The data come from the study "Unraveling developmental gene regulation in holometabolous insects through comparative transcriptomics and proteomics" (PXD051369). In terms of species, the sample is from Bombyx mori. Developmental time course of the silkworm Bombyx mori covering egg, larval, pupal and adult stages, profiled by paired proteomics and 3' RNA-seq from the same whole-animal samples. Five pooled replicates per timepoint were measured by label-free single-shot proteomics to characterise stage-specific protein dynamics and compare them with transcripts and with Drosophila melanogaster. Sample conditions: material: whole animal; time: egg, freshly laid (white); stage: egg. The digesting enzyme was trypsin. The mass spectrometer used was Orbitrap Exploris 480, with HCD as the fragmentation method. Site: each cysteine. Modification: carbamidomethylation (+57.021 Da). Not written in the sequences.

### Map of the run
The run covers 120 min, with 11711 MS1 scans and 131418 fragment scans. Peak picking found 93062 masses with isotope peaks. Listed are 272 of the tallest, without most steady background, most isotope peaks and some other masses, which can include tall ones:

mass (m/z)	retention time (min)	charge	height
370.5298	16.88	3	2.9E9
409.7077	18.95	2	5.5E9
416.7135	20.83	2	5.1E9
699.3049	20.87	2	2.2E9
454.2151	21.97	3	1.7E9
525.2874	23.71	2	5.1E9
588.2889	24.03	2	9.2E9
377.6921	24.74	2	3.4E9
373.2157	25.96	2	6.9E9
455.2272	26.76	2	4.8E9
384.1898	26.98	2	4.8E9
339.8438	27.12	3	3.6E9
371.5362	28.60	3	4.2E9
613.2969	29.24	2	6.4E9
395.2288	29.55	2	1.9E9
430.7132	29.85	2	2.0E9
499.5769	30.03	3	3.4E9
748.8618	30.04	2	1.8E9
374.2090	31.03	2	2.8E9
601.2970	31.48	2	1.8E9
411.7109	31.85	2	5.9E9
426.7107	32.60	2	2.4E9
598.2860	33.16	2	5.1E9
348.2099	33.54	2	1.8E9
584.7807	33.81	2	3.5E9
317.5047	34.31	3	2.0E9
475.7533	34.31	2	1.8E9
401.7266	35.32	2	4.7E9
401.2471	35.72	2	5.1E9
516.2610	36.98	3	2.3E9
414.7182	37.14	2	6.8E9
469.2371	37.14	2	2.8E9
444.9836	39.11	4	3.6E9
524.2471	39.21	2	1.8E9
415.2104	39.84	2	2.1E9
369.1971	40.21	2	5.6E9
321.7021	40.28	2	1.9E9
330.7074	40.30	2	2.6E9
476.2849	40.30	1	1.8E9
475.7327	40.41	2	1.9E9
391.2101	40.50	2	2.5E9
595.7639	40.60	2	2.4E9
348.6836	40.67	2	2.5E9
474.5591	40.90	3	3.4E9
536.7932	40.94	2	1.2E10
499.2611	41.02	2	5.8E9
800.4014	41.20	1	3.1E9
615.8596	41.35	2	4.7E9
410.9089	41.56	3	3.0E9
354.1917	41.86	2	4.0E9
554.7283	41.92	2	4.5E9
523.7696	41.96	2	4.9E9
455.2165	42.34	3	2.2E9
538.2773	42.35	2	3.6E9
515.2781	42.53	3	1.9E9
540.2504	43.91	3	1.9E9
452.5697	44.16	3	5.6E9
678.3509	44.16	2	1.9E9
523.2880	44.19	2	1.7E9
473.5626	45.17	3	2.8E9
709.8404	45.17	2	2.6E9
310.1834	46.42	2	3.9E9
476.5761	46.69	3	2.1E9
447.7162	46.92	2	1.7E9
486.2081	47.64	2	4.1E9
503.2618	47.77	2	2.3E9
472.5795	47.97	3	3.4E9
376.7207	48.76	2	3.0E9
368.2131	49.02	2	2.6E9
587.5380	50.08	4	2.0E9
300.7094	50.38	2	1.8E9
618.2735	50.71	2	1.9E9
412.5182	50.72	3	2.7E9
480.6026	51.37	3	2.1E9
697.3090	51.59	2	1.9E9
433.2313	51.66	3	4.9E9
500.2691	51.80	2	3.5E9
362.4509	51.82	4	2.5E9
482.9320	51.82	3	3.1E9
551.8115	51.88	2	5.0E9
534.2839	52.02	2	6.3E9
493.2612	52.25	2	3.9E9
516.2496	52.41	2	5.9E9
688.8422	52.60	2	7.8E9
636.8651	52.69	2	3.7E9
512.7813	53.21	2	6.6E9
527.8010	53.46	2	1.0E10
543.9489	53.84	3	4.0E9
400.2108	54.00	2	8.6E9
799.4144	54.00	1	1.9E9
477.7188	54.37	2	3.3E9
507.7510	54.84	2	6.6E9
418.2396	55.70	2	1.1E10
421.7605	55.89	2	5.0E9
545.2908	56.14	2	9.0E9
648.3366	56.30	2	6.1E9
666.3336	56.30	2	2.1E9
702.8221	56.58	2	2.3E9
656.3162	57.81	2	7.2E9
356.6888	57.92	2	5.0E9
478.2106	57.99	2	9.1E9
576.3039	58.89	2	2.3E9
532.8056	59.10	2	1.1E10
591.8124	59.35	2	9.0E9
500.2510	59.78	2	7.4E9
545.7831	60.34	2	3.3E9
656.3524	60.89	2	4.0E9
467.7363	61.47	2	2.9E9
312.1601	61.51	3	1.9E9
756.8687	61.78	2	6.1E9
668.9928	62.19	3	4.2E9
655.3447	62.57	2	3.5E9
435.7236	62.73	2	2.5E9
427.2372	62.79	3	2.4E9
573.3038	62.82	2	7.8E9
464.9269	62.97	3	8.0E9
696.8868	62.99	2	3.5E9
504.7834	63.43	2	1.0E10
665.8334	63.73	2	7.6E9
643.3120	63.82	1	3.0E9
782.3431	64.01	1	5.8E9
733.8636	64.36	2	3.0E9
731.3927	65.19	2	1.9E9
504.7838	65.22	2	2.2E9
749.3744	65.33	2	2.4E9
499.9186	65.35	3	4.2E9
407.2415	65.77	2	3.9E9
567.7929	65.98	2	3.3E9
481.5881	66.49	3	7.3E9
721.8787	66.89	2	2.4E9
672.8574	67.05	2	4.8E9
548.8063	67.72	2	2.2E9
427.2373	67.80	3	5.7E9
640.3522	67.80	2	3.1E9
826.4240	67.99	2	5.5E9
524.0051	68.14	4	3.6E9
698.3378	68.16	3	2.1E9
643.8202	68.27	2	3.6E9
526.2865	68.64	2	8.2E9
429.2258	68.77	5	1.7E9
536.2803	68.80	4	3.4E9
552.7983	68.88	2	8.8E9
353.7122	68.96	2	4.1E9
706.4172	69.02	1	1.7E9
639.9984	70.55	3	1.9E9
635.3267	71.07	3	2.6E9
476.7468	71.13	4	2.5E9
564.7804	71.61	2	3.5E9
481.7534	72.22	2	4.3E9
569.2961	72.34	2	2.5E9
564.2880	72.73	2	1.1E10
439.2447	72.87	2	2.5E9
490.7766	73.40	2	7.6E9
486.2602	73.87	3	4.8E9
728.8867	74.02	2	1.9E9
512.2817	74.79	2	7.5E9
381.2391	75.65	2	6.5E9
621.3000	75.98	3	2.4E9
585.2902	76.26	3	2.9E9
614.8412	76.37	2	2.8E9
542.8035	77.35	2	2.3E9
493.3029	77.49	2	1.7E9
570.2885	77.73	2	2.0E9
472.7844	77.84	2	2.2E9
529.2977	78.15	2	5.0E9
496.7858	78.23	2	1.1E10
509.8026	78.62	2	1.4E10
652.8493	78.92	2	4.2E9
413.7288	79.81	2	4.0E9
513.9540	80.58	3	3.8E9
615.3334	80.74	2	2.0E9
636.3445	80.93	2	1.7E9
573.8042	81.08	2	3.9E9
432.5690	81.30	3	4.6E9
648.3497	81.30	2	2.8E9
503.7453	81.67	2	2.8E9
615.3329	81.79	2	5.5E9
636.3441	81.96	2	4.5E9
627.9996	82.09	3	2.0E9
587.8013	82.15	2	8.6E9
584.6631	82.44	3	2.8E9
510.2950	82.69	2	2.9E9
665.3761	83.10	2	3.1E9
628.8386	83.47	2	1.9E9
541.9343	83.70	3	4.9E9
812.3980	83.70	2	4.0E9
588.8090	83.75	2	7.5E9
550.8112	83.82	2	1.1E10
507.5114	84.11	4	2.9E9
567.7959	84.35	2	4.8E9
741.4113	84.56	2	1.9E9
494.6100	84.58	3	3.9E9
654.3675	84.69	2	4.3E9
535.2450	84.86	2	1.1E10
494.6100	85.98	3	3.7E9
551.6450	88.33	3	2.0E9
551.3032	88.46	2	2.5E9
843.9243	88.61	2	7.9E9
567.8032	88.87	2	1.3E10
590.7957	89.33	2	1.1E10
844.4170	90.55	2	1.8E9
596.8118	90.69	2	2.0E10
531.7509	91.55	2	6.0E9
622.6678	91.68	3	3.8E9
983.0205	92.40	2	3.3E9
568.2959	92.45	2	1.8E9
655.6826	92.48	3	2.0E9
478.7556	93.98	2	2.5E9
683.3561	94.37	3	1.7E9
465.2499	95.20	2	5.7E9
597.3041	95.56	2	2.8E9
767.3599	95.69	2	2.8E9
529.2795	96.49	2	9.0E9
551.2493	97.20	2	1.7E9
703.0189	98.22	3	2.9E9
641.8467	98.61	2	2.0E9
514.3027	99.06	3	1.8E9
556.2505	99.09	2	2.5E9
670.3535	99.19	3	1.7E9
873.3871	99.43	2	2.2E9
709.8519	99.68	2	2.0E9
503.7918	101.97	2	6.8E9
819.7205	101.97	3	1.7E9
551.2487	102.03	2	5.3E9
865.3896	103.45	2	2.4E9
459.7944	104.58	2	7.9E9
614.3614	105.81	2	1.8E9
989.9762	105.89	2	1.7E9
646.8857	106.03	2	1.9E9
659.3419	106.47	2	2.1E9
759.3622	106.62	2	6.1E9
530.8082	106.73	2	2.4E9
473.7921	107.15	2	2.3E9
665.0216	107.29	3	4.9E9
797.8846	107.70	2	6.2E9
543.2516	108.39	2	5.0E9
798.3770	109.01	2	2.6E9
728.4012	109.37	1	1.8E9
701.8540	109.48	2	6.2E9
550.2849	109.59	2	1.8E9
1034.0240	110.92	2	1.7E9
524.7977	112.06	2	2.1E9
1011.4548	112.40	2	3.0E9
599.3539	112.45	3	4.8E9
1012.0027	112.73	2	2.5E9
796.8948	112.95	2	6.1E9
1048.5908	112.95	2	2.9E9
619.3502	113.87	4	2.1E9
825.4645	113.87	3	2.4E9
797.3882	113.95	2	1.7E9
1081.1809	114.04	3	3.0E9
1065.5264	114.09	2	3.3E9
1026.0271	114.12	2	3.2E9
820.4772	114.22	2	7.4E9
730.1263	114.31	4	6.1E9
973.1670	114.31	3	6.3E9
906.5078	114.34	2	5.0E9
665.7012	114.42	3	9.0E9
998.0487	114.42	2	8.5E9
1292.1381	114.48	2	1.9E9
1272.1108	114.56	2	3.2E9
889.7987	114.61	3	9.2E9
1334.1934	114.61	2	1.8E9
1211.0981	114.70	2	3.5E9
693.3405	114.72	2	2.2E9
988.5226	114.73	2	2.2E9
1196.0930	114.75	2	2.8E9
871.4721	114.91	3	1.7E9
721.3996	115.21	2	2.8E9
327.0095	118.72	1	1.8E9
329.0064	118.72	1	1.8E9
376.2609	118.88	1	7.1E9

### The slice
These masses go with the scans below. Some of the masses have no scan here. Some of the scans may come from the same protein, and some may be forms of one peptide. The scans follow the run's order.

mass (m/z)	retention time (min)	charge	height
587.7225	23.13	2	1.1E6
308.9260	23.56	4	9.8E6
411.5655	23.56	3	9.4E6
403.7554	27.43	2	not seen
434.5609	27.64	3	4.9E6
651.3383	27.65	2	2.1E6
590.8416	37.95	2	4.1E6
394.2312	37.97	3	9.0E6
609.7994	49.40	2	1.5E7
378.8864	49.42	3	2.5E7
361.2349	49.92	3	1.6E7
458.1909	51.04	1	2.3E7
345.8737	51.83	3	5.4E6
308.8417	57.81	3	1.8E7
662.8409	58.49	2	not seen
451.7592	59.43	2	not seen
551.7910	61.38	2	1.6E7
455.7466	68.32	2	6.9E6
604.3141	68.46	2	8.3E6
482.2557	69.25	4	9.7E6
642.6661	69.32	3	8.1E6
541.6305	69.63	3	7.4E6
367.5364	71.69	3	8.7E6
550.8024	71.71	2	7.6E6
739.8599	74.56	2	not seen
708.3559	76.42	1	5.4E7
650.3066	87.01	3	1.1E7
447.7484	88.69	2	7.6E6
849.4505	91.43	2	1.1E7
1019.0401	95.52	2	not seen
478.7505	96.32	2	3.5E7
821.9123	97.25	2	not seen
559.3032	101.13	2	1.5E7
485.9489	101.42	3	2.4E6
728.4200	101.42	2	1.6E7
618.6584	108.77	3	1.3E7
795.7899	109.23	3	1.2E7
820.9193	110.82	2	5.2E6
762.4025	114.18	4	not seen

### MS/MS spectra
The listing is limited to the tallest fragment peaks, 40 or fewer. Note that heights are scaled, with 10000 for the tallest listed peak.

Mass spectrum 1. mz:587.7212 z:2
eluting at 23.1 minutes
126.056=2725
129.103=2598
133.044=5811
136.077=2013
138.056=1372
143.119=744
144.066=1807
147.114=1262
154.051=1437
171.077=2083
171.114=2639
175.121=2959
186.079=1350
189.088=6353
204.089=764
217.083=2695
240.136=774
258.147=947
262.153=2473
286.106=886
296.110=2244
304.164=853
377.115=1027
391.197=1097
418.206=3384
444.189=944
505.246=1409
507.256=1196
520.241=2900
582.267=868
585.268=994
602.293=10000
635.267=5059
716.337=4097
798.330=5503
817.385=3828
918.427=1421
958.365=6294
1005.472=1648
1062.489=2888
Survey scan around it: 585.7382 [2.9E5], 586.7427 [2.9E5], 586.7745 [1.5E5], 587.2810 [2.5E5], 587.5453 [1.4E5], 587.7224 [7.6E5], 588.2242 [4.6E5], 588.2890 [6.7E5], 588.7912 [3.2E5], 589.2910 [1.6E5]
Candidate sequences:
1. SECYDEESR (high)
Protein: Glycogen debranching enzyme (A0A8R2R4E8)
Assignments: 133.044: Imm-C(cam), 136.077: Imm-Y, 175.121: y1, 189.088: a2, 217.083: b2, 262.153: y2, 377.115: b3, 391.197: y3, 520.241: y4, 635.267: y5, 798.330: y6, 958.365: y7
Further peaks fit a co-eluting peptide: LGSTTNPSNER (2+), giving 171.114: b2, 258.147: b3, 304.164: y2, 418.206: y3, 602.293: y5, 716.337: y6, 817.385: y7, 1005.472: y9, 1062.489: y10

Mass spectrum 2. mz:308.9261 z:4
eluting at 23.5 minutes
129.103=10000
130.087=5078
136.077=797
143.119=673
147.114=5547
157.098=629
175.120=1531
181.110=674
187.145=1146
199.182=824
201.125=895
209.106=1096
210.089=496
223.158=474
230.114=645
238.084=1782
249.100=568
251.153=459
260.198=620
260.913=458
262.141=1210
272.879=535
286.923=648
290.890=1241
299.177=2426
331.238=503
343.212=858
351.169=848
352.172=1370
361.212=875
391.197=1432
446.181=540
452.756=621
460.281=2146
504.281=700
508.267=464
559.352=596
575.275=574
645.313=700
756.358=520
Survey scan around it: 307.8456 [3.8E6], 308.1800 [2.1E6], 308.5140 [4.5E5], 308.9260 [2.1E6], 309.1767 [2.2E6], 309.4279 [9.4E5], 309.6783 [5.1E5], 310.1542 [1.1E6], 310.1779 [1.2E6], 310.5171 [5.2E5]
Candidate sequences:
1. VTQHAHVEAIK (high)
Protein: Glycogen debranching enzyme (A0A8R2R4E8)
Assignments: 129.103: y1-H2O, 130.087: y1-NH3, 147.114: y1, 201.125: b2, 260.198: y2, 331.238: y3, 452.756: y8^2, 460.281: y4, 508.267: y9-NH3^2, 559.352: y5

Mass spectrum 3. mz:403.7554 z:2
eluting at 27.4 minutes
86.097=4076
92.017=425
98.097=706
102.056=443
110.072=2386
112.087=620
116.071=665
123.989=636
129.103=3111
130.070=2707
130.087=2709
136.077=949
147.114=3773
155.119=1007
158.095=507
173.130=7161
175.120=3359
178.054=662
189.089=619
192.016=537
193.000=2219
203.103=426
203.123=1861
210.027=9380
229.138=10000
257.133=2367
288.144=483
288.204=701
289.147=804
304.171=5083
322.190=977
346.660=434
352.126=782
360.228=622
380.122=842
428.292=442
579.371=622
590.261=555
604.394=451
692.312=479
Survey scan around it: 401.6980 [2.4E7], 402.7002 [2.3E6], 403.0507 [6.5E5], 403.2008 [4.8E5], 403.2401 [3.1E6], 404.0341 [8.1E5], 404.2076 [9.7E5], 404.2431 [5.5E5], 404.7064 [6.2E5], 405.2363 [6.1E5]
Candidate sequences:
1. RAPPPLR (low)
Protein: Glycogen debranching enzyme (A0A8R2R4E8), if the peptide is right
Assignments: 86.097: Imm-L/I, 112.087: Imm-R-NH3, 158.095: y1-NH3, 175.120: y1, 288.204: y2, 579.371: y5

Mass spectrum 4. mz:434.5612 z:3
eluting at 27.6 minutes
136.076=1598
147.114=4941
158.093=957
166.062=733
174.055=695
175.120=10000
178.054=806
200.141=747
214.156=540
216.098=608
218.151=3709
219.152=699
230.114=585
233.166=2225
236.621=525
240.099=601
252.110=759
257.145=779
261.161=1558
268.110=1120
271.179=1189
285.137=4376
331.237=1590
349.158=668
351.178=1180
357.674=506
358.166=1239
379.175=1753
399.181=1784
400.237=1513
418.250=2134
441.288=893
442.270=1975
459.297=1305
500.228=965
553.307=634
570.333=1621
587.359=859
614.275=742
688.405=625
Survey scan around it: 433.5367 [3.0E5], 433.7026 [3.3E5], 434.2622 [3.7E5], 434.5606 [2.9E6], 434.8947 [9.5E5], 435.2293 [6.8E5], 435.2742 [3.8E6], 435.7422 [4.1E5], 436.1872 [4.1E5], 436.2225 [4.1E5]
Candidate sequences:
1. FHNTNTQQLAK (high)
Protein: Fatty acyl-CoA reductase (A0A8R2AKD1)
Assignments: 147.114: y1, 200.141: y2-H2O, 216.098: internal NT, 218.151: y2, 230.114: internal TQ, 252.110: internal HN, 257.145: a2, 285.137: b2, 331.237: y3, 349.158: b6-H2O^2, 358.166: b6^2, 399.181: b3, 441.288: y4-H2O, 442.270: y4-NH3, 459.297: y4, 500.228: b4, 570.333: y5-NH3, 587.359: y5, 614.275: b5, 688.405: y6

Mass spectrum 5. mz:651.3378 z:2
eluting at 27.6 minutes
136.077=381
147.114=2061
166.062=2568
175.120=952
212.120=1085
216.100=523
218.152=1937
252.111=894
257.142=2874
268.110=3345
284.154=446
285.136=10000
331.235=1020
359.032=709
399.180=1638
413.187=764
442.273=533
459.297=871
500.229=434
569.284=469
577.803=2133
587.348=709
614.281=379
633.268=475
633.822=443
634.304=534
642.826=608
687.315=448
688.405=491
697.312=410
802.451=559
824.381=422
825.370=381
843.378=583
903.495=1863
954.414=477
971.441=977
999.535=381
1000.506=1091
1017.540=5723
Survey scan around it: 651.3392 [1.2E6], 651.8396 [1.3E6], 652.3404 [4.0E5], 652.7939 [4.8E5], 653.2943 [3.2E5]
Same neutral mass as scan 4, in a different charge state and at about the same time. Shared peaks include that scan's b2, b3, b4, y1, y2, y3, y4 and y6.
Candidate sequences:
1. FHNTNTQQLAK (high)
Protein: Fatty acyl-CoA reductase (A0A8R2AKD1)
Assignments: 147.114: y1, 216.100: internal NT, 218.152: y2, 252.111: internal HN, 257.142: a2, 285.136: b2, 331.235: y3, 399.180: b3, 413.187: b7-H2O^2, 442.273: y4-NH3, 459.297: y4, 500.229: b4, 569.284: b10-H2O^2, 577.803: y10^2, 642.826: prec-NH3^2, 688.405: y6, 697.312: b6-H2O, 802.451: y7, 825.370: b7-H2O, 843.378: b7, 903.495: y8, 954.414: b8-NH3, 971.441: b8, 999.535: y9-H2O, 1000.506: y9-NH3, 1017.540: y9

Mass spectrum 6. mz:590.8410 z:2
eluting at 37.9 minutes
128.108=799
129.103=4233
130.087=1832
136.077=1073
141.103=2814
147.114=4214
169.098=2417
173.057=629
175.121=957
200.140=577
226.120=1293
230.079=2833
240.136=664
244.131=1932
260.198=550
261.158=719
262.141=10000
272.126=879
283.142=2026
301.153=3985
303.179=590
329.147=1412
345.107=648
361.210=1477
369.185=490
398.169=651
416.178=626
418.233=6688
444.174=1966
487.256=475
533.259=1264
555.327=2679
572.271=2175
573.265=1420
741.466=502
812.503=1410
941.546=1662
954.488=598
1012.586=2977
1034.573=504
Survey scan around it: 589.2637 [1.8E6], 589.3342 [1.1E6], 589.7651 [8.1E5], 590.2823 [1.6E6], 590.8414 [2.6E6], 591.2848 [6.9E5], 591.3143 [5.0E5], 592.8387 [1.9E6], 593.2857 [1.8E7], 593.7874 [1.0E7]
Candidate sequences:
1. APAEAERPVLK (high)
Protein: Glycogen debranching enzyme (A0A8R2R4E8)
Assignments: 129.103: y1-H2O, 130.087: y1-NH3, 141.103: a2, 147.114: y1, 169.098: b2, 240.136: b3, 260.198: y2, 272.126: internal AEA, 555.327: y10^2, 741.466: y6, 812.503: y7, 941.546: y8, 1012.586: y9, 1034.573: b10

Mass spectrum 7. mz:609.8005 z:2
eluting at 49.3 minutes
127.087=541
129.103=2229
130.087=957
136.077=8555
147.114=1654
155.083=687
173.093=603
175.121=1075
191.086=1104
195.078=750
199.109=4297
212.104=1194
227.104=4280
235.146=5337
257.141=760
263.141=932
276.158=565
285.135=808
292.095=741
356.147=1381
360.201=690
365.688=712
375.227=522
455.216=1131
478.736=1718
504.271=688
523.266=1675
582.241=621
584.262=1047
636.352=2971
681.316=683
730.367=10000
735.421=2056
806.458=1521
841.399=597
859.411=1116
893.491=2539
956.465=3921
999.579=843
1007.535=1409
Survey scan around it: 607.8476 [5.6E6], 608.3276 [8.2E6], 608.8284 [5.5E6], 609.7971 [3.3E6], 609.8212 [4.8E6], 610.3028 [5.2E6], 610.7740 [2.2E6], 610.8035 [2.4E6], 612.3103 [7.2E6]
Candidate sequences:
1. VYPEPEEVEK (high)
Protein: Fatty acyl-CoA reductase (A0A8R2AKD1)
Assignments: 129.103: y1-H2O, 130.087: y1-NH3, 136.077: Imm-Y, 147.114: y1, 199.109: internal PE-CO, 227.104: internal PE, 235.146: a2, 263.141: b2, 276.158: y2, 356.147: internal EPE, 365.688: y6^2, 375.227: y3, 455.216: internal PEEV, 478.736: y8^2, 504.271: y4, 582.241: internal PEPEE, 584.262: internal PEEVE, 681.316: internal PEPEEV, 730.367: y6, 841.399: y7-H2O, 859.411: y7, 956.465: y8

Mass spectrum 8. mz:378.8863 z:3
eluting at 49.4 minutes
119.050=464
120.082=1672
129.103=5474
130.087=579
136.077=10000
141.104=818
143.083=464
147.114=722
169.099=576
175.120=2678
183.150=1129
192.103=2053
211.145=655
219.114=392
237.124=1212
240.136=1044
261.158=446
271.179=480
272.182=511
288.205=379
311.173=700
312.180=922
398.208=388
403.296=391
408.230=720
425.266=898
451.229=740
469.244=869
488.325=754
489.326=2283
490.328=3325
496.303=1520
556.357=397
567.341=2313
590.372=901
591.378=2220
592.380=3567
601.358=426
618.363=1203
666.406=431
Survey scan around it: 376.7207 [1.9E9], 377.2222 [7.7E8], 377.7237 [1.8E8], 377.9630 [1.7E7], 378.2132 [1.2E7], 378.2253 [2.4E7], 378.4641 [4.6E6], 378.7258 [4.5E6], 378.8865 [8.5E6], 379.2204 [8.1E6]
Candidate sequences:
1. PAAASAVAALHR (high)
Protein: Glycogen debranching enzyme (A0A8R2R4E8)
Assignments: 141.104: a2, 169.099: b2, 175.120: y1, 240.136: b3, 311.173: b4, 312.180: y2, 398.208: b5, 425.266: y3, 451.229: b6-H2O, 469.244: b6, 496.303: y4, 567.341: y5, 666.406: y6

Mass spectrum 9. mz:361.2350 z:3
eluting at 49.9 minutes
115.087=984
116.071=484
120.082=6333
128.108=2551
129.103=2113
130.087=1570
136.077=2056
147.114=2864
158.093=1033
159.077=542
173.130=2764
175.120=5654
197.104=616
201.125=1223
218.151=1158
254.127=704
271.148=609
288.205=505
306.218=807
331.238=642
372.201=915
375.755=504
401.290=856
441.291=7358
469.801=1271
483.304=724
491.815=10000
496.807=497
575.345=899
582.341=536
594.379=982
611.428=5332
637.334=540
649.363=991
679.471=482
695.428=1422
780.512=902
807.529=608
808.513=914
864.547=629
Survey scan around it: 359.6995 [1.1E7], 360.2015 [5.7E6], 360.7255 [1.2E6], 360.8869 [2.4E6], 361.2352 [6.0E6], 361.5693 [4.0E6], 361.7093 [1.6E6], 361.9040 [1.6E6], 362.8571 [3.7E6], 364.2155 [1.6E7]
Candidate sequences:
1. VTGGRPILIR (high)
Protein: Fatty acyl-CoA reductase (A0A8R2AKD1)
Assignments: 158.093: y1-NH3, 159.077: internal TG, 173.130: a2, 175.120: y1, 201.125: b2, 288.205: y2, 306.218: y5^2, 372.201: internal TGGR, 375.755: y6-NH3^2, 401.290: y3, 441.291: y8^2, 483.304: y9-NH3^2, 491.815: y9^2, 611.428: y5, 807.529: y7-NH3, 864.547: y8-NH3

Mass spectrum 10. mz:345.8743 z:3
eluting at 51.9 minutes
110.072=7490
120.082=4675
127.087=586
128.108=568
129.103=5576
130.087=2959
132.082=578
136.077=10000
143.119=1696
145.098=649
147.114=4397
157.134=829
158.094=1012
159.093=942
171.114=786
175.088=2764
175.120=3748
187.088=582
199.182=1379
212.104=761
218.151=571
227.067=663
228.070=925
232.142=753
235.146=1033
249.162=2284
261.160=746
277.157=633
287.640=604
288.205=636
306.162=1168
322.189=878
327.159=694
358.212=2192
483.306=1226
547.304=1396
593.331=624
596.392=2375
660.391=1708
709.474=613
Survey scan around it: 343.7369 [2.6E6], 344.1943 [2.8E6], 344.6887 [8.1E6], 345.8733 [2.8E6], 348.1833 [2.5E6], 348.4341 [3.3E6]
Candidate sequences:
1. VYLLM(ox)RPK (fairly high)
Protein: Fatty acyl-CoA reductase (A0A8R2AKD1)
Assignments: 129.103: y1-H2O, 130.087: y1-NH3, 136.077: Imm-Y, 147.114: y1, 235.146: a2, 322.189: y5-NH3^2, 358.212: b3-H2O, 483.306: y4-CH4SO, 547.304: y4, 596.392: y5-CH4SO, 660.391: y5, 709.474: y6-CH4SO

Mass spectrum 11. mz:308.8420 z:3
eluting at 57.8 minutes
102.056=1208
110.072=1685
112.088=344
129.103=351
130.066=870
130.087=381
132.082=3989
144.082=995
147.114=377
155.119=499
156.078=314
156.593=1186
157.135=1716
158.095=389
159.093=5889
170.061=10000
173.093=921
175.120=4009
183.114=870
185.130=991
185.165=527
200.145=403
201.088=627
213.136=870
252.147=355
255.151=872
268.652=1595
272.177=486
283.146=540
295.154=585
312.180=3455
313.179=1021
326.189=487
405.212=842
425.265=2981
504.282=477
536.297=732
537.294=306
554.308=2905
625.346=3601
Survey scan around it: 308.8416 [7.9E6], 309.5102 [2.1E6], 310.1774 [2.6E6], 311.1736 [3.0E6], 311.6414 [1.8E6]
Candidate sequences:
1. WLAELHR (high)
Protein: Glycogen debranching enzyme (A0A8R2R4E8)
Assignments: 102.056: Imm-E, 110.072: Imm-H, 112.088: Imm-R-NH3, 156.593: y2^2, 157.135: internal LA-CO, 158.095: y1-NH3, 159.093: Imm-W, 173.093: internal AE-CO, 175.120: y1, 185.130: internal LA, 201.088: internal AE, 213.136: y3^2, 268.652: y4-H2O^2, 272.177: a2, 295.154: y2-NH3, 312.180: y2, 313.179: y5^2, 425.265: y3, 536.297: y4-H2O, 554.308: y4, 625.346: y5

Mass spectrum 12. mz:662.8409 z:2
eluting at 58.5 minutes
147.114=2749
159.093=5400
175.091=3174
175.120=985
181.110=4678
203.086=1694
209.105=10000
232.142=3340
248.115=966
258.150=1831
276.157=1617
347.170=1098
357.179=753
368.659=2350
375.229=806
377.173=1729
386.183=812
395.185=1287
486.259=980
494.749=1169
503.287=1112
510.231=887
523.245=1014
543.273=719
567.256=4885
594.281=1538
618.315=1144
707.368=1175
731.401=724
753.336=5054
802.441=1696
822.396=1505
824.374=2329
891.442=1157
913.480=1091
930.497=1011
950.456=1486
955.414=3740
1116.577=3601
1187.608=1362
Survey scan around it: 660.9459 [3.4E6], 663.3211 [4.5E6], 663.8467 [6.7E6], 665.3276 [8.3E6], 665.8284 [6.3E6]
Candidate sequences:
1. HAWQALDQVEK (high)
Protein: Glycogen debranching enzyme (A0A8R2R4E8)
Assignments: 147.114: y1, 159.093: Imm-W, 181.110: a2, 209.105: b2, 258.150: y2-H2O, 276.157: y2, 357.179: internal LDQ, 375.229: y3, 377.173: b3-H2O, 386.183: internal AWQ, 395.185: b3, 486.259: y4-NH3, 503.287: y4, 523.245: b4, 594.281: b5, 618.315: y5, 707.368: b6, 731.401: y6, 802.441: y7, 822.396: b7, 930.497: y8, 950.456: b8, 1116.577: y9, 1187.608: y10

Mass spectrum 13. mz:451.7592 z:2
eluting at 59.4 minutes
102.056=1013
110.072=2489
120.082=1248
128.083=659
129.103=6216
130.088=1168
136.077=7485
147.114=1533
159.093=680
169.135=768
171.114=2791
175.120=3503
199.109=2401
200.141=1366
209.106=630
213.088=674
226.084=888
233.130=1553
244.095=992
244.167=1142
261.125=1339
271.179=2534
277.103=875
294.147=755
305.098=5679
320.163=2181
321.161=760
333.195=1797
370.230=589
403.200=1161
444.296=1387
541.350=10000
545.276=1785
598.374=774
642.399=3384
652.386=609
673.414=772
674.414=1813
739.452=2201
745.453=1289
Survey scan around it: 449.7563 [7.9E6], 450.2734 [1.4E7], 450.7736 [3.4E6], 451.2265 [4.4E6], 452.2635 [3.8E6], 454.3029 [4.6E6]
Candidate sequences:
1. YPTPGLVR (high)
Protein: Glycogen debranching enzyme (A0A8R2R4E8)
Assignments: 136.077: Imm-Y, 171.114: internal GL, 175.120: y1, 199.109: internal PT, 233.130: a2, 261.125: b2, 271.179: y5^2, 370.230: y7^2, 444.296: y4, 541.350: y5, 642.399: y6, 739.452: y7

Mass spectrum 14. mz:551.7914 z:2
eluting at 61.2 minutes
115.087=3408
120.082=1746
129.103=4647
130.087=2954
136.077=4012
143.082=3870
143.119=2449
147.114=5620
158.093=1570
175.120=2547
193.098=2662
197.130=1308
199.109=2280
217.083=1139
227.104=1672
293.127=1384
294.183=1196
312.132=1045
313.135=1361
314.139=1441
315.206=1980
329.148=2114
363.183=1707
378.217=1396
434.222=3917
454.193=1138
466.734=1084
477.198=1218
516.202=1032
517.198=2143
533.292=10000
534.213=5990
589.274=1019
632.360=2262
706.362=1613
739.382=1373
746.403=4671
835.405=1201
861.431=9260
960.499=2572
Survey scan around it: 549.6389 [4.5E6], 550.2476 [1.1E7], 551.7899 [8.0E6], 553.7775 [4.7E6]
Candidate sequences:
1. AAVDNVVAGMR (high)
Protein: Glycogen debranching enzyme (A0A8R2R4E8)
Assignments: 115.087: a2, 143.082: b2, 158.093: y1-NH3, 175.120: y1, 329.148: internal VDN, 363.183: y3, 434.222: y4, 454.193: b5-NH3, 533.292: y5, 632.360: y6, 746.403: y7, 861.431: y8, 960.499: y9

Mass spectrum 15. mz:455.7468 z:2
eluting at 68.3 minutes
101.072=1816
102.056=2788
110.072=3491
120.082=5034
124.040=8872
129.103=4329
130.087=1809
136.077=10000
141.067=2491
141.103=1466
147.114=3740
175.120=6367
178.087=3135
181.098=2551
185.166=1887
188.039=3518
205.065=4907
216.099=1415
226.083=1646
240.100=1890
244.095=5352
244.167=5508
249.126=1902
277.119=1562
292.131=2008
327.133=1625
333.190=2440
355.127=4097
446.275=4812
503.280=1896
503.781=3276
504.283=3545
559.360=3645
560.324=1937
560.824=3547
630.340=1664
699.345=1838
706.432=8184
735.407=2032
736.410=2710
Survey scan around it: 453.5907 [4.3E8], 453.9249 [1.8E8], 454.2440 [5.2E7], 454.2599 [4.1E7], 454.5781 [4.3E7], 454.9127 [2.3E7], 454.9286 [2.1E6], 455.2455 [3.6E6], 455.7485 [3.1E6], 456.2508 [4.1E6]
Candidate sequences:
1. GM(ox)FLLTGR (high)
Protein: Glycogen debranching enzyme (A0A8R2R4E8)
Assignments: 120.082: Imm-F, 141.067: b2-CH4SO, 175.120: y1, 205.065: b2, 333.190: y3, 446.275: y4, 559.360: y5, 706.432: y6

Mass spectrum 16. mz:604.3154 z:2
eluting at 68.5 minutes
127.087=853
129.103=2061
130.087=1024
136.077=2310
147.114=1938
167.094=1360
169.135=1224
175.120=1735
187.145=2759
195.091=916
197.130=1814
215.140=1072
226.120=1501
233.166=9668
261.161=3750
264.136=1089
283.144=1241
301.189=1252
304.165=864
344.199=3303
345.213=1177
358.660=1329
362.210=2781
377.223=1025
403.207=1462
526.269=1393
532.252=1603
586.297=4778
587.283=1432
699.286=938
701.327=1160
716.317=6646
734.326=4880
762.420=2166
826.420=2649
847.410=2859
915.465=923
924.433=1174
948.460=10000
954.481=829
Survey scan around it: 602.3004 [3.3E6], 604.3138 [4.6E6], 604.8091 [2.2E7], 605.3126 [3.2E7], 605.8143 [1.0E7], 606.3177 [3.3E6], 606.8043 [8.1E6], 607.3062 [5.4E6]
Candidate sequences:
1. VGPQGFLM(ox)GASK (high)
Protein: Fatty acyl-CoA reductase (A0A8R2AKD1)
Assignments: 129.103: a2, 130.087: y1-NH3, 147.114: y1, 283.144: internal GPQ, 344.199: y4-H2O, 362.210: y4, 526.269: y10^2, 586.297: b6, 762.420: y8-CH4SO, 826.420: y8, 954.481: y9

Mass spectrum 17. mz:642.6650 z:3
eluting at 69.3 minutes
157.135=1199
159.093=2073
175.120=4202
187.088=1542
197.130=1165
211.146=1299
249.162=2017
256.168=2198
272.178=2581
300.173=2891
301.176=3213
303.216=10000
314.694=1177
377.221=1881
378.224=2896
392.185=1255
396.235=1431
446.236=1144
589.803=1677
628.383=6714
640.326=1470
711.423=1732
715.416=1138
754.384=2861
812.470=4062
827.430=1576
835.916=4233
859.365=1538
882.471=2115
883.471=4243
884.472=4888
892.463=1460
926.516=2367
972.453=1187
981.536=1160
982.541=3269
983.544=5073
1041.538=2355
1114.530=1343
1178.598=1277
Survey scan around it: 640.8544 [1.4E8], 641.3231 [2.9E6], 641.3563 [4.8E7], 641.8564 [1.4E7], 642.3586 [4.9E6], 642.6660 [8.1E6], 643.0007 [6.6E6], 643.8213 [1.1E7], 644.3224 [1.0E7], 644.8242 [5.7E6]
Candidate sequences:
1. AALYDLTHDNPSPIDKR (high)
Protein: Glycogen debranching enzyme (A0A8R2R4E8)
Assignments: 175.120: y1, 211.146: internal PI, 256.168: b3, 303.216: y2, 314.694: y5^2, 392.185: internal LYD, 589.803: y10^2, 628.383: y5, 640.326: y11^2, 715.416: y6, 754.384: y13^2, 812.470: y7, 835.916: y14^2, 892.463: y15^2, 926.516: y8, 1041.538: y9, 1114.530: b10, 1178.598: y10

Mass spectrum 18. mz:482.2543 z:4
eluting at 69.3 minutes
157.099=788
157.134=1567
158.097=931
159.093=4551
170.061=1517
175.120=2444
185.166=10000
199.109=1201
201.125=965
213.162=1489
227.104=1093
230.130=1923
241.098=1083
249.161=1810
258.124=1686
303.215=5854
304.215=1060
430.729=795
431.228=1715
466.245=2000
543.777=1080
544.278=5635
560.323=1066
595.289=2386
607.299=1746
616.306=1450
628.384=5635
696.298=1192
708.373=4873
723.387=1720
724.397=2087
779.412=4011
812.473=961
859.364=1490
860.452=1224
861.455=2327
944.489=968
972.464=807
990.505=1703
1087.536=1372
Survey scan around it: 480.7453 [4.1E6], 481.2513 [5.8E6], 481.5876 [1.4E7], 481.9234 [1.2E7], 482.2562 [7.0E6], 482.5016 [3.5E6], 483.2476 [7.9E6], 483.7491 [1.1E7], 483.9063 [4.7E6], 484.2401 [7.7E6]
Same neutral mass as scan 17, in a different charge state and at about the same time. Shared peaks include that scan's y1, y2, y5 and y7.
Candidate sequences:
1. AALYDLTHDNPSPIDKR (fairly high)
Protein: Glycogen debranching enzyme (A0A8R2R4E8)
Assignments: 175.120: y1, 303.215: y2, 628.384: y5, 812.473: y7

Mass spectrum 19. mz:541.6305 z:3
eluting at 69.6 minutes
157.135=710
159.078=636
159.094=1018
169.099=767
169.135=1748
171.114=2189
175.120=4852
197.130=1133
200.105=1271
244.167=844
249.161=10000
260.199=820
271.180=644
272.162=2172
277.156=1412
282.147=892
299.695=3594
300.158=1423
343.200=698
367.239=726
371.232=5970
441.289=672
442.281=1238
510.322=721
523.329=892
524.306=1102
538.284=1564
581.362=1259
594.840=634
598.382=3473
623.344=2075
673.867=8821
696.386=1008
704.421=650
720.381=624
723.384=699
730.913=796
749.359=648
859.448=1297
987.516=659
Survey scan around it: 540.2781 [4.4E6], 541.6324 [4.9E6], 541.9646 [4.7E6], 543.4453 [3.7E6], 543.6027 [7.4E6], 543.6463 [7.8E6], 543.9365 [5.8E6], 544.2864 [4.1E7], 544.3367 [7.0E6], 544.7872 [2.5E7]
Candidate sequences:
1. YITGLAQYDAPVRR (fairly high)
Protein: Glycogen debranching enzyme (A0A8R2R4E8)
Assignments: 159.078: internal TG, 169.099: internal AP, 169.135: internal PV-CO, 171.114: internal GL, 175.120: y1, 197.130: internal PV, 200.105: internal AQ, 249.161: a2, 272.162: internal ITG, 277.156: b2, 299.695: y5^2, 343.200: internal TGLA, 510.322: y4-NH3, 538.284: y9^2, 598.382: y5, 623.344: y11^2, 673.867: y12^2, 696.386: y6-NH3, 859.448: y7-NH3, 987.516: y8-NH3

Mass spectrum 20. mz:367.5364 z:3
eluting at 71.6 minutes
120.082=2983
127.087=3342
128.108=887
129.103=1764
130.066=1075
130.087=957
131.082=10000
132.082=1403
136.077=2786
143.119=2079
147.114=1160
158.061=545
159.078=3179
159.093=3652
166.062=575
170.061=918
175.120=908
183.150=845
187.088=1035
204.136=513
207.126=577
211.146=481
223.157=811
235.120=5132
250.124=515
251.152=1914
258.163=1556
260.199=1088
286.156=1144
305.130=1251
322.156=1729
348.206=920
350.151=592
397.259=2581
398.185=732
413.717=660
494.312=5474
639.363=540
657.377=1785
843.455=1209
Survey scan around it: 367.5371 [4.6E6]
Candidate sequences:
1. SAVWYPHLK (high)
Protein: Fatty acyl-CoA reductase (A0A8R2AKD1)
Assignments: 129.103: y1-H2O, 130.087: y1-NH3, 131.082: a2, 136.077: Imm-Y, 147.114: y1, 159.078: b2, 159.093: Imm-W, 207.126: internal PH-CO, 223.157: internal HL-CO, 235.120: internal PH, 251.152: internal HL, 258.163: internal VW-CO, 260.199: y2, 286.156: internal VW, 322.156: internal WY-CO, 348.206: internal PHL, 350.151: internal WY, 397.259: y3, 398.185: internal YPH, 413.717: y6-NH3^2, 494.312: y4, 657.377: y5, 843.455: y6

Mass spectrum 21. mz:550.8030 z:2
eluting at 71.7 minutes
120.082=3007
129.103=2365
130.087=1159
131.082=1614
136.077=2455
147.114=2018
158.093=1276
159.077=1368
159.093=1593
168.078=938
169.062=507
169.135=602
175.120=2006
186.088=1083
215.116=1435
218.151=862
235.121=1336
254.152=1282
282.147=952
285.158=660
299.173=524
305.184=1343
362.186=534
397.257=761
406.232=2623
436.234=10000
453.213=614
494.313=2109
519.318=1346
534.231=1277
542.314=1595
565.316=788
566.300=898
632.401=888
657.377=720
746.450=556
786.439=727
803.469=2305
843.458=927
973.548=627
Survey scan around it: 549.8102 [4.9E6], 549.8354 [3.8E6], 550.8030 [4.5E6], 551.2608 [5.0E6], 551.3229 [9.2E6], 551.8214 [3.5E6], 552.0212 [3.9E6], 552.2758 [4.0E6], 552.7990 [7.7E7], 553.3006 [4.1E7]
The same neutral mass as scan 20, at another charge and at about the same time. Shared peaks include that scan's b2, y1, y3, y4, y5 and y6.
Candidate sequences:
1. SAVWYPHLK (high)
Protein: Fatty acyl-CoA reductase (A0A8R2AKD1)
Assignments: 129.103: y1-H2O, 130.087: y1-NH3, 131.082: a2, 136.077: Imm-Y, 147.114: y1, 159.077: b2, 159.093: Imm-W, 397.257: y3, 494.313: y4, 657.377: y5, 843.458: y6
Further peaks fit a co-eluting peptide: QGIGNLITSAK (2+), giving 186.088: b2, 218.151: y2, 299.173: b3, 305.184: y3, 406.232: y4, 519.318: y5, 632.401: y6, 746.450: y7, 803.469: y8

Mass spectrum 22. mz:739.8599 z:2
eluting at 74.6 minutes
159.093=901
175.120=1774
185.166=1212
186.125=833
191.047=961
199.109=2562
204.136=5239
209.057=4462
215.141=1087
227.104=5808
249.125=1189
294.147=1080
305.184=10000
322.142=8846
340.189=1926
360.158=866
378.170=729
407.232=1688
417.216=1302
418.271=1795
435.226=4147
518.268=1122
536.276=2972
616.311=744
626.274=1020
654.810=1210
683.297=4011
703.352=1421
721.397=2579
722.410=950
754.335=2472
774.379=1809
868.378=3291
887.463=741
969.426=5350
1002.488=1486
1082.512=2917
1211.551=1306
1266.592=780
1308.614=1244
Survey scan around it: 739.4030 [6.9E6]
Candidate sequences:
1. GLPELTNAGGAYCR (high)
Protein: Glycogen debranching enzyme (A0A8R2R4E8)
Assignments: 175.120: y1, 340.189: internal LPE, 626.274: y5, 654.810: y12^2, 683.297: y6, 754.335: y7, 868.378: y8, 969.426: y9, 1082.512: y10, 1211.551: y11, 1308.614: y12

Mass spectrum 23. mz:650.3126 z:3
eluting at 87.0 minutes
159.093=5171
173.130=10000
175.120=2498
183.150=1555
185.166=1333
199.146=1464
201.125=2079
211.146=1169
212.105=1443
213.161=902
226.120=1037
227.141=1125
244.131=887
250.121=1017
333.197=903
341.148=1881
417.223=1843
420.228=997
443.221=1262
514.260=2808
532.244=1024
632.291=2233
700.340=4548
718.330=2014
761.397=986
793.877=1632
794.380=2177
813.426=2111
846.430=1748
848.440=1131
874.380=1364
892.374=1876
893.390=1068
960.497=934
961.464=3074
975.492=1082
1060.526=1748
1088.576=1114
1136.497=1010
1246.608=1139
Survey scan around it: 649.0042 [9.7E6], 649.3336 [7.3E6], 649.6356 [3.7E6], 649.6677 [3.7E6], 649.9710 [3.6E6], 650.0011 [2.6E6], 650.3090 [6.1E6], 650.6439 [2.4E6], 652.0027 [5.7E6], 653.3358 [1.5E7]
Candidate sequences:
1. YGDKPEDSPFLWAHMR (fairly high)
Protein: Glycogen debranching enzyme (A0A8R2R4E8)
Assignments: 159.093: Imm-W, 175.120: y1, 443.221: y3, 514.260: y4, 700.340: y5, 718.330: b12^2, 813.426: y6, 892.374: b8, 960.497: y7, 1136.497: b10
Further peaks fit a co-eluting peptide: SLCPNEWVDKWDNQR (3+), giving 201.125: b2, 417.223: y3, 846.430: y6, 1060.526: y8, 1246.608: y9

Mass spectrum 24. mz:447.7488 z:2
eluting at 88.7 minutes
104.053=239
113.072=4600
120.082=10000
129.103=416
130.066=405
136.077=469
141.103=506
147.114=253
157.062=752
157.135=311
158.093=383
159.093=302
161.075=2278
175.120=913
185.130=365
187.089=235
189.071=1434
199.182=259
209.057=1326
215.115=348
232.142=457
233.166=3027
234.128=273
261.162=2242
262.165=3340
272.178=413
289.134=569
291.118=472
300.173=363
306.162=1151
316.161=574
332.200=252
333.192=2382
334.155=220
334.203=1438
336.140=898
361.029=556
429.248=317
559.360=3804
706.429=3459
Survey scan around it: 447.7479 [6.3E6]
Against scan 15, this peptide measures about 16.00 Da lighter. Recurring here: that scan's y1, y3, y5 and y6. Moved by the same mass: that scan's b2 to 189.071.
Candidate sequences:
1. GMFLLTGR (high)
Protein: Glycogen debranching enzyme (A0A8R2R4E8)
Assignments: 104.053: Imm-M, 120.082: Imm-F, 158.093: y1-NH3, 161.075: a2, 175.120: y1, 189.071: b2, 215.115: y2-NH3, 232.142: y2, 233.166: internal FL-CO, 261.162: internal FL, 316.161: y3-NH3, 333.192: y3, 336.140: b3, 429.248: y4-NH3, 559.360: y5, 706.429: y6

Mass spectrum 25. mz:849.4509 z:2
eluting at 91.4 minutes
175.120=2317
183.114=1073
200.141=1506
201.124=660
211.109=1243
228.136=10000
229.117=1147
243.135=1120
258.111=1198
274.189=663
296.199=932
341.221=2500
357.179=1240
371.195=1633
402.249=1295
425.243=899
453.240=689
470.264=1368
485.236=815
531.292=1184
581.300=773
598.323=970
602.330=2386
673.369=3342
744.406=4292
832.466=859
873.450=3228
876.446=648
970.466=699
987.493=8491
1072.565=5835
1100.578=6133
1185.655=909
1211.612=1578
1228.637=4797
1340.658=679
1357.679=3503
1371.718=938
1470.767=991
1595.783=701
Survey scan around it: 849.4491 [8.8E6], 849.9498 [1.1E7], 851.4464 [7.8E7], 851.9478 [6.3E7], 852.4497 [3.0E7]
Candidate sequences:
1. LNLEQLNEAAAEQVR (high)
Protein: Glycogen debranching enzyme (A0A8R2R4E8)
Assignments: 175.120: y1, 200.141: a2, 211.109: b2-NH3, 228.136: b2, 243.135: internal LE, 258.111: internal EQ, 274.189: y2, 341.221: b3, 357.179: internal NLE, 371.195: internal LEQ, 402.249: y3, 453.240: b4-NH3, 470.264: b4, 485.236: internal NLEQ, 531.292: y4, 581.300: b5-NH3, 598.323: b5, 602.330: y5, 673.369: y6, 744.406: y7, 873.450: y8, 970.466: y9-NH3, 987.493: y9, 1100.578: y10, 1211.612: y11-NH3, 1228.637: y11, 1340.658: y12-NH3, 1357.679: y12, 1470.767: y13

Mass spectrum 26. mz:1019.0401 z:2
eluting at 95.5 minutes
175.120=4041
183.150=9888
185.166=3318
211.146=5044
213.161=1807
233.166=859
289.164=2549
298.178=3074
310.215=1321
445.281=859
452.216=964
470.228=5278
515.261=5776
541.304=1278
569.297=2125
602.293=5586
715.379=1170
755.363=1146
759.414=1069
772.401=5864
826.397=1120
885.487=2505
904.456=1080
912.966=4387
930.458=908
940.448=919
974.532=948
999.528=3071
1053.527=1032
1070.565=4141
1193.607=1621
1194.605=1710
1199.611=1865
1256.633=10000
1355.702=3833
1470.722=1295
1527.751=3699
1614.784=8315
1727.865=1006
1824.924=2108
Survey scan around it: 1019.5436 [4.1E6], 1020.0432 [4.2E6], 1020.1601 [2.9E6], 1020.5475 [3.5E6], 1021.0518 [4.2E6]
Candidate sequences:
1. LVPISGDVGEANLGLSPQDR (high)
Protein: Fatty acyl-CoA reductase (A0A8R2AKD1)
Assignments: 175.120: y1, 183.150: internal PI-CO, 185.166: a2, 211.146: internal PI, 213.161: b2, 298.178: internal PIS, 310.215: b3, 470.228: internal PISGD, 515.261: y4, 569.297: internal PISGDV, 602.293: y5, 715.379: y6, 772.401: y7, 885.487: y8, 904.456: y18-NH3^2, 912.966: y18^2, 999.528: y9, 1070.565: y10, 1199.611: y11, 1256.633: y12, 1355.702: y13, 1470.722: y14, 1527.751: y15, 1614.784: y16, 1727.865: y17, 1824.924: y18

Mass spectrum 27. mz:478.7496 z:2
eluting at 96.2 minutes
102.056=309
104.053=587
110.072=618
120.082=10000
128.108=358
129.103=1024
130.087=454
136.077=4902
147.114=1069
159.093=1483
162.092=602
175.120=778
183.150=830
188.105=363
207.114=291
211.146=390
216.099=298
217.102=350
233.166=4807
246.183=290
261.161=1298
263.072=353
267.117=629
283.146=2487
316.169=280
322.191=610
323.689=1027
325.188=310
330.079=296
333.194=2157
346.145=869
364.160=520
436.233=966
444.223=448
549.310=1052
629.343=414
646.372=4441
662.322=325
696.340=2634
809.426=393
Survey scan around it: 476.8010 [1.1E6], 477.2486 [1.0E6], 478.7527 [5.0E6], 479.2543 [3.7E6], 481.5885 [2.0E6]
Candidate sequences:
1. FIFSEWK (medium)
Protein: Fatty acyl-CoA reductase (A0A8R2AKD1), if the peptide is right
Assignments: 102.056: Imm-E, 120.082: Imm-F, 129.103: y1-H2O, 130.087: y1-NH3, 147.114: y1, 159.093: Imm-W, 233.166: a2, 261.161: b2, 316.169: y2-NH3, 333.194: y2, 444.223: y3-H2O, 696.340: y5, 809.426: y6

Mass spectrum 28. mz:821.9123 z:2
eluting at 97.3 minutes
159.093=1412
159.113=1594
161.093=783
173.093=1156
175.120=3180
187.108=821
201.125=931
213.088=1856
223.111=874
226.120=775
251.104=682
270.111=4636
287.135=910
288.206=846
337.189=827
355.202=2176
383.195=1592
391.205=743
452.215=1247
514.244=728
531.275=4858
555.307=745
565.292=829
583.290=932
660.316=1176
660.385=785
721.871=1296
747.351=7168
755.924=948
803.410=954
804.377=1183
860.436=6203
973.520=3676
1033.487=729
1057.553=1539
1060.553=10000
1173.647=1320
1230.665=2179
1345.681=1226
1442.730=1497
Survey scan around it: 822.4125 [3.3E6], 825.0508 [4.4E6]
Candidate sequences:
1. EAPDGLSLLSEPVCR (high)
Protein: Glycogen debranching enzyme (A0A8R2R4E8)
Assignments: 173.093: a2, 175.120: y1, 201.125: internal LS, 213.088: internal PD, 270.111: internal PDG, 383.195: internal PDGL, 514.244: y4-NH3, 531.275: y4, 660.316: y5, 721.871: y13^2, 747.351: y6, 860.436: y7, 973.520: y8, 1060.553: y9, 1173.647: y10, 1230.665: y11, 1345.681: y12, 1442.730: y13

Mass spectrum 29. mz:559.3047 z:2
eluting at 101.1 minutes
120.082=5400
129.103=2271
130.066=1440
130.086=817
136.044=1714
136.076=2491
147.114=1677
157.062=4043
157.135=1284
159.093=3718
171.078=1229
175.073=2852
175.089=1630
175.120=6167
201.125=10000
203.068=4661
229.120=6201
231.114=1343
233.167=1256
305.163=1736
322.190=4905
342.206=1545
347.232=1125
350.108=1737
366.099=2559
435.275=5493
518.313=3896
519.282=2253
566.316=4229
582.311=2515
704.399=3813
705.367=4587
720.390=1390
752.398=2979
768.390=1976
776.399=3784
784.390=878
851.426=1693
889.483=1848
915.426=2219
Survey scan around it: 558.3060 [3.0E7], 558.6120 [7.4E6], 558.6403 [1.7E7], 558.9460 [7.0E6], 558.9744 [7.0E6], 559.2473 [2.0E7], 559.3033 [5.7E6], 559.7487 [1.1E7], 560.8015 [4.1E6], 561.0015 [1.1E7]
Candidate sequences:
1. DLLAWGDSIK (fairly high)
Protein: Glycogen debranching enzyme (A0A8R2R4E8)
Assignments: 129.103: y1-H2O, 130.086: y1-NH3, 147.114: y1, 159.093: Imm-W, 201.125: a2, 229.120: b2, 342.206: b3, 347.232: y3, 519.282: y5, 705.367: y6, 776.399: y7, 889.483: y8
Further peaks fit a co-eluting peptide: SDM(ox)WM(ox)IFR (2+), giving 175.120: y1, 203.068: b2, 322.190: y2, 435.275: y3, 582.311: y4, 768.390: y5, 915.426: y6

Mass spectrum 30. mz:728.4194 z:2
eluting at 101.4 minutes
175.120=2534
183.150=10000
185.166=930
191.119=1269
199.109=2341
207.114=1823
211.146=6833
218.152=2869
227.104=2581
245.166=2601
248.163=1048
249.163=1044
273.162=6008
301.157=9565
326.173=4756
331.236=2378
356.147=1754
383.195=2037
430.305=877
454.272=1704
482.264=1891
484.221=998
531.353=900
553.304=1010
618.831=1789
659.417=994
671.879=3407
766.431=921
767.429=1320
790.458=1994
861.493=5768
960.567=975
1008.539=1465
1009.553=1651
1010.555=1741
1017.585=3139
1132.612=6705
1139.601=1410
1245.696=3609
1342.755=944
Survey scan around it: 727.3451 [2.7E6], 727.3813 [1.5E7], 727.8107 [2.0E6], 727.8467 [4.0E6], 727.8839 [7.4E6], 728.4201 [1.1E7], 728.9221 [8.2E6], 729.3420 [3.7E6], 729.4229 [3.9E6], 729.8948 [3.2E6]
Candidate sequences:
1. IPLDGVAMQTVLAK (high)
Protein: Glycogen debranching enzyme (A0A8R2R4E8)
Assignments: 183.150: a2, 211.146: b2, 218.152: y2, 326.173: internal PLD, 331.236: y3, 383.195: internal PLDG, 430.305: y4, 482.264: internal PLDGV, 531.353: y5, 553.304: internal PLDGVA, 659.417: y6, 671.879: y13^2, 790.458: y7, 861.493: y8, 960.567: y9, 1017.585: y10, 1132.612: y11, 1245.696: y12, 1342.755: y13

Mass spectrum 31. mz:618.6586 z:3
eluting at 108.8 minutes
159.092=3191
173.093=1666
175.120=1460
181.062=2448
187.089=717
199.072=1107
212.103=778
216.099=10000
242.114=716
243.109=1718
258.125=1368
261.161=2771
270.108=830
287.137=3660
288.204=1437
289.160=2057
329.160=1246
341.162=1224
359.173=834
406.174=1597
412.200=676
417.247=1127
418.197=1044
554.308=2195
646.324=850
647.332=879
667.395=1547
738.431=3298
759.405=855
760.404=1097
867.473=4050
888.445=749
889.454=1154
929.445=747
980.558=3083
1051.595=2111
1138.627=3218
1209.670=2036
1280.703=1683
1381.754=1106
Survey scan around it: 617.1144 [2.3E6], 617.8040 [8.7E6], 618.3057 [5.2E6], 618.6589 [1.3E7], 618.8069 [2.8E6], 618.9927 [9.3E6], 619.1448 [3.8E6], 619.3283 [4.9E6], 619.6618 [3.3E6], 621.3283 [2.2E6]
Candidate sequences:
1. SQAWTAASALEALHELR (high)
Protein: Glycogen debranching enzyme (A0A8R2R4E8)
Assignments: 159.092: Imm-W, 173.093: internal TA, 175.120: y1, 199.072: b2-NH3, 216.099: b2, 258.125: internal AW, 270.108: b3-NH3, 287.137: b3, 288.204: y2, 341.162: internal AWT-H2O, 359.173: internal AWT, 417.247: y3, 554.308: y4, 667.395: y5, 738.431: y6, 867.473: y7, 980.558: y8, 1051.595: y9, 1138.627: y10, 1209.670: y11, 1280.703: y12, 1381.754: y13

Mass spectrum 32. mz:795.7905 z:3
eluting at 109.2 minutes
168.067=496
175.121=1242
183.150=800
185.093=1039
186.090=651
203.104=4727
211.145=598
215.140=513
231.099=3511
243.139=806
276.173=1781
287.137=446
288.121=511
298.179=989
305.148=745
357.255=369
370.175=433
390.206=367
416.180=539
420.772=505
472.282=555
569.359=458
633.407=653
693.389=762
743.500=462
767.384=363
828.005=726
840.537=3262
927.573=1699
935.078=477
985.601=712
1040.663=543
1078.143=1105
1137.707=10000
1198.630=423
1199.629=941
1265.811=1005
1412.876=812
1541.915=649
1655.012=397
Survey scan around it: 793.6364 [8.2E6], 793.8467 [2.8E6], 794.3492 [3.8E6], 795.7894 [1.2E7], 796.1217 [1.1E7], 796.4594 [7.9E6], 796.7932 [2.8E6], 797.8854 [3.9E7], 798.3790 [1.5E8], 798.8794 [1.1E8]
Candidate sequences:
1. TEGQTTILEFKPLSPGTVVVIR (high)
Protein: Glycogen debranching enzyme (A0A8R2R4E8)
Assignments: 175.121: y1, 183.150: internal PL-CO, 185.093: internal SP, 186.090: internal GQ, 203.104: a2, 211.145: internal PL, 215.140: internal TI, 231.099: b2, 276.173: internal FK, 287.137: internal GQT, 288.121: b3, 298.179: internal PLS, 390.206: internal LEF, 416.180: b4, 420.772: y8^2, 569.359: y11^2, 633.407: y12^2, 828.005: y15^2, 840.537: y8, 927.573: y9, 935.078: y17^2, 985.601: y18^2, 1040.663: y10, 1078.143: y20^2, 1137.707: y11, 1265.811: y12, 1412.876: y13, 1541.915: y14, 1655.012: y15

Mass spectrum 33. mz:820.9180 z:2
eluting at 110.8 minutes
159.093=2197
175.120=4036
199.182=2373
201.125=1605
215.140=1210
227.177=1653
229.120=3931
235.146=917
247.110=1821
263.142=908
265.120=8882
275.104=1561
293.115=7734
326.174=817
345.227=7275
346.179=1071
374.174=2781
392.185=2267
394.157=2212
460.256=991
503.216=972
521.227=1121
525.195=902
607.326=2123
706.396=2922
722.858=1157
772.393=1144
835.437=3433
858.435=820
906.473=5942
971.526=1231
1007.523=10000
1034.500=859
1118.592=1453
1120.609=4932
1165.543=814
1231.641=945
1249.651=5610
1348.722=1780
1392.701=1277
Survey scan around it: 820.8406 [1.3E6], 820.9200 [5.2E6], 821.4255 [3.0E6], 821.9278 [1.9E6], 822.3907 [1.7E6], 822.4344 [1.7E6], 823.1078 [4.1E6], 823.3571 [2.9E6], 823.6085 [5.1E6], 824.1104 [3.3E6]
Candidate sequences:
1. EYVELTAEVFDGLR (high)
Protein: Glycogen debranching enzyme (A0A8R2R4E8)
Assignments: 175.120: y1, 201.125: internal VE-CO, 215.140: internal LT, 229.120: internal VE, 235.146: internal YV-CO, 263.142: internal YV, 265.120: a2, 275.104: b2-H2O, 293.115: b2, 345.227: y3, 374.174: b3-H2O, 392.185: b3, 460.256: y4, 503.216: b4-H2O, 521.227: b4, 607.326: y5, 706.396: y6, 835.437: y7, 906.473: y8, 1007.523: y9, 1120.609: y10, 1231.641: y11-H2O, 1249.651: y11, 1348.722: y12

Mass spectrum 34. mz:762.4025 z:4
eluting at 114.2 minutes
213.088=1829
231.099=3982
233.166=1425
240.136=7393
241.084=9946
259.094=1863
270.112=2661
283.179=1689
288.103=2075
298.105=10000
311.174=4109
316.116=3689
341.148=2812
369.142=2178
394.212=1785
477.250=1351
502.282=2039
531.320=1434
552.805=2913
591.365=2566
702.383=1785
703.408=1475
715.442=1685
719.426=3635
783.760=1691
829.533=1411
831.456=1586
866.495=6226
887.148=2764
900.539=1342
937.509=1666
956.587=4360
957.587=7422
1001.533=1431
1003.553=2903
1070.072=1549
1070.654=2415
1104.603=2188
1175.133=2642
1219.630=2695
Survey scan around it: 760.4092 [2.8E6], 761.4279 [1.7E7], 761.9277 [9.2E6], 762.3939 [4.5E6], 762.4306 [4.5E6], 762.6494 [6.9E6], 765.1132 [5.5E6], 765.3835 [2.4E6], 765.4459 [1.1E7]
Candidate sequences:
1. EEGAPAAAPLHELLQDALDTHFQGLVFR selected as M+1 (fairly high)
Protein: Glycogen debranching enzyme (A0A8R2R4E8)
Assignments: 231.099: a2, 240.136: internal APA, 241.084: b2-H2O, 259.094: b2, 298.105: b3-H2O, 311.174: internal APAA, 316.116: b3, 369.142: b4-H2O, 477.250: internal PLHE, 502.282: y8^2, 552.805: y9^2, 591.365: y5, 702.383: y12^2, 719.426: y6, 783.760: y20^3, 866.495: y7, 887.148: y24^3, 1001.533: y17^2, 1003.553: y8, 1070.072: y18^2, 1104.603: y9, 1175.133: y20^2, 1219.630: y10

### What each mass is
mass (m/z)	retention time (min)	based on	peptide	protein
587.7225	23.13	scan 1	SECYDEESR	Glycogen debranching enzyme (A0A8R2R4E8)
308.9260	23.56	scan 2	VTQHAHVEAIK	Glycogen debranching enzyme (A0A8R2R4E8)
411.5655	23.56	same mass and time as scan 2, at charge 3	VTQHAHVEAIK	Glycogen debranching enzyme (A0A8R2R4E8)
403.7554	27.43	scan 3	RAPPPLR (uncertain)	Glycogen debranching enzyme (A0A8R2R4E8), if the peptide is right
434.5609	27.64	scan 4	FHNTNTQQLAK	Fatty acyl-CoA reductase (A0A8R2AKD1)
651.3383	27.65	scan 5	FHNTNTQQLAK	Fatty acyl-CoA reductase (A0A8R2AKD1)
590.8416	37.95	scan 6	APAEAERPVLK	Glycogen debranching enzyme (A0A8R2R4E8)
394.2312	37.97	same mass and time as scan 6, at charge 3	APAEAERPVLK	Glycogen debranching enzyme (A0A8R2R4E8)
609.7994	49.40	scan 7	VYPEPEEVEK	Fatty acyl-CoA reductase (A0A8R2AKD1)
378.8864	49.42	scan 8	PAAASAVAALHR	Glycogen debranching enzyme (A0A8R2R4E8)
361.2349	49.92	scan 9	VTGGRPILIR	Fatty acyl-CoA reductase (A0A8R2AKD1)
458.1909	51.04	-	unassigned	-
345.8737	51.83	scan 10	VYLLM(ox)RPK	Fatty acyl-CoA reductase (A0A8R2AKD1)
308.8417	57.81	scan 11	WLAELHR	Glycogen debranching enzyme (A0A8R2R4E8)
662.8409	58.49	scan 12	HAWQALDQVEK	Glycogen debranching enzyme (A0A8R2R4E8)
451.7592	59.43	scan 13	YPTPGLVR	Glycogen debranching enzyme (A0A8R2R4E8)
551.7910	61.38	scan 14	AAVDNVVAGMR	Glycogen debranching enzyme (A0A8R2R4E8)
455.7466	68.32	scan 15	GM(ox)FLLTGR	Glycogen debranching enzyme (A0A8R2R4E8)
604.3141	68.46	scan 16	VGPQGFLM(ox)GASK	Fatty acyl-CoA reductase (A0A8R2AKD1)
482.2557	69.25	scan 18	AALYDLTHDNPSPIDKR	Glycogen debranching enzyme (A0A8R2R4E8)
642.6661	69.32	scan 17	AALYDLTHDNPSPIDKR	Glycogen debranching enzyme (A0A8R2R4E8)
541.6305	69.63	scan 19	YITGLAQYDAPVRR	Glycogen debranching enzyme (A0A8R2R4E8)
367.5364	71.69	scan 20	SAVWYPHLK	Fatty acyl-CoA reductase (A0A8R2AKD1)
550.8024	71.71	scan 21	SAVWYPHLK	Fatty acyl-CoA reductase (A0A8R2AKD1)
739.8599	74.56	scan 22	GLPELTNAGGAYCR	Glycogen debranching enzyme (A0A8R2R4E8)
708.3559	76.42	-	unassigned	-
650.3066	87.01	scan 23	YGDKPEDSPFLWAHMR	Glycogen debranching enzyme (A0A8R2R4E8)
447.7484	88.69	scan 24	GMFLLTGR	Glycogen debranching enzyme (A0A8R2R4E8)
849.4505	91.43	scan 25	LNLEQLNEAAAEQVR	Glycogen debranching enzyme (A0A8R2R4E8)
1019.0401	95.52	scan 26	LVPISGDVGEANLGLSPQDR	Fatty acyl-CoA reductase (A0A8R2AKD1)
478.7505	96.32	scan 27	FIFSEWK (uncertain)	Fatty acyl-CoA reductase (A0A8R2AKD1), if the peptide is right
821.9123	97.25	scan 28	EAPDGLSLLSEPVCR	Glycogen debranching enzyme (A0A8R2R4E8)
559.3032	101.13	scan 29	DLLAWGDSIK	Glycogen debranching enzyme (A0A8R2R4E8)
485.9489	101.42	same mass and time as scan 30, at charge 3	IPLDGVAMQTVLAK	Glycogen debranching enzyme (A0A8R2R4E8)
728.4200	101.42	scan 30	IPLDGVAMQTVLAK	Glycogen debranching enzyme (A0A8R2R4E8)
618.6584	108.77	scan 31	SQAWTAASALEALHELR	Glycogen debranching enzyme (A0A8R2R4E8)
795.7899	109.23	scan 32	TEGQTTILEFKPLSPGTVVVIR	Glycogen debranching enzyme (A0A8R2R4E8)
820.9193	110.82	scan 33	EYVELTAEVFDGLR	Glycogen debranching enzyme (A0A8R2R4E8)
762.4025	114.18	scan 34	EEGAPAAAPLHELLQDALDTHFQGLVFR selected as M+1	Glycogen debranching enzyme (A0A8R2R4E8)

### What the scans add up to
- Scans 1, 2, 6, 8, 11, 12, 13, 14, 15, 17, 18, 19, 22, 23, 24, 25, 28, 29, 30, 31, 32, 33 and 34: 21 peptides of Glycogen debranching enzyme (A0A8R2R4E8). These scans cover residues 192-205, 345-355, 396-406, 434-442, 452-466, 471-481, 561-570, 573-602, 697-713, 873-886, 901-922, 927-938, 1158-1165, 1216-1230, 1235-1262, 1340-1346, 1350-1357, 1440-1450, 1541-1554 and 1559-1575 of its 1585 residues. Scan 3 may belong here too.
- Scans 4, 5, 7, 9, 10, 16, 20, 21 and 26: 7 peptides of Fatty acyl-CoA reductase (A0A8R2AKD1). These scans cover residues 43-50, 83-102, 171-180, 252-263, 336-344, 373-382 and 404-414 of its 510 residues. Scan 27 may belong here too.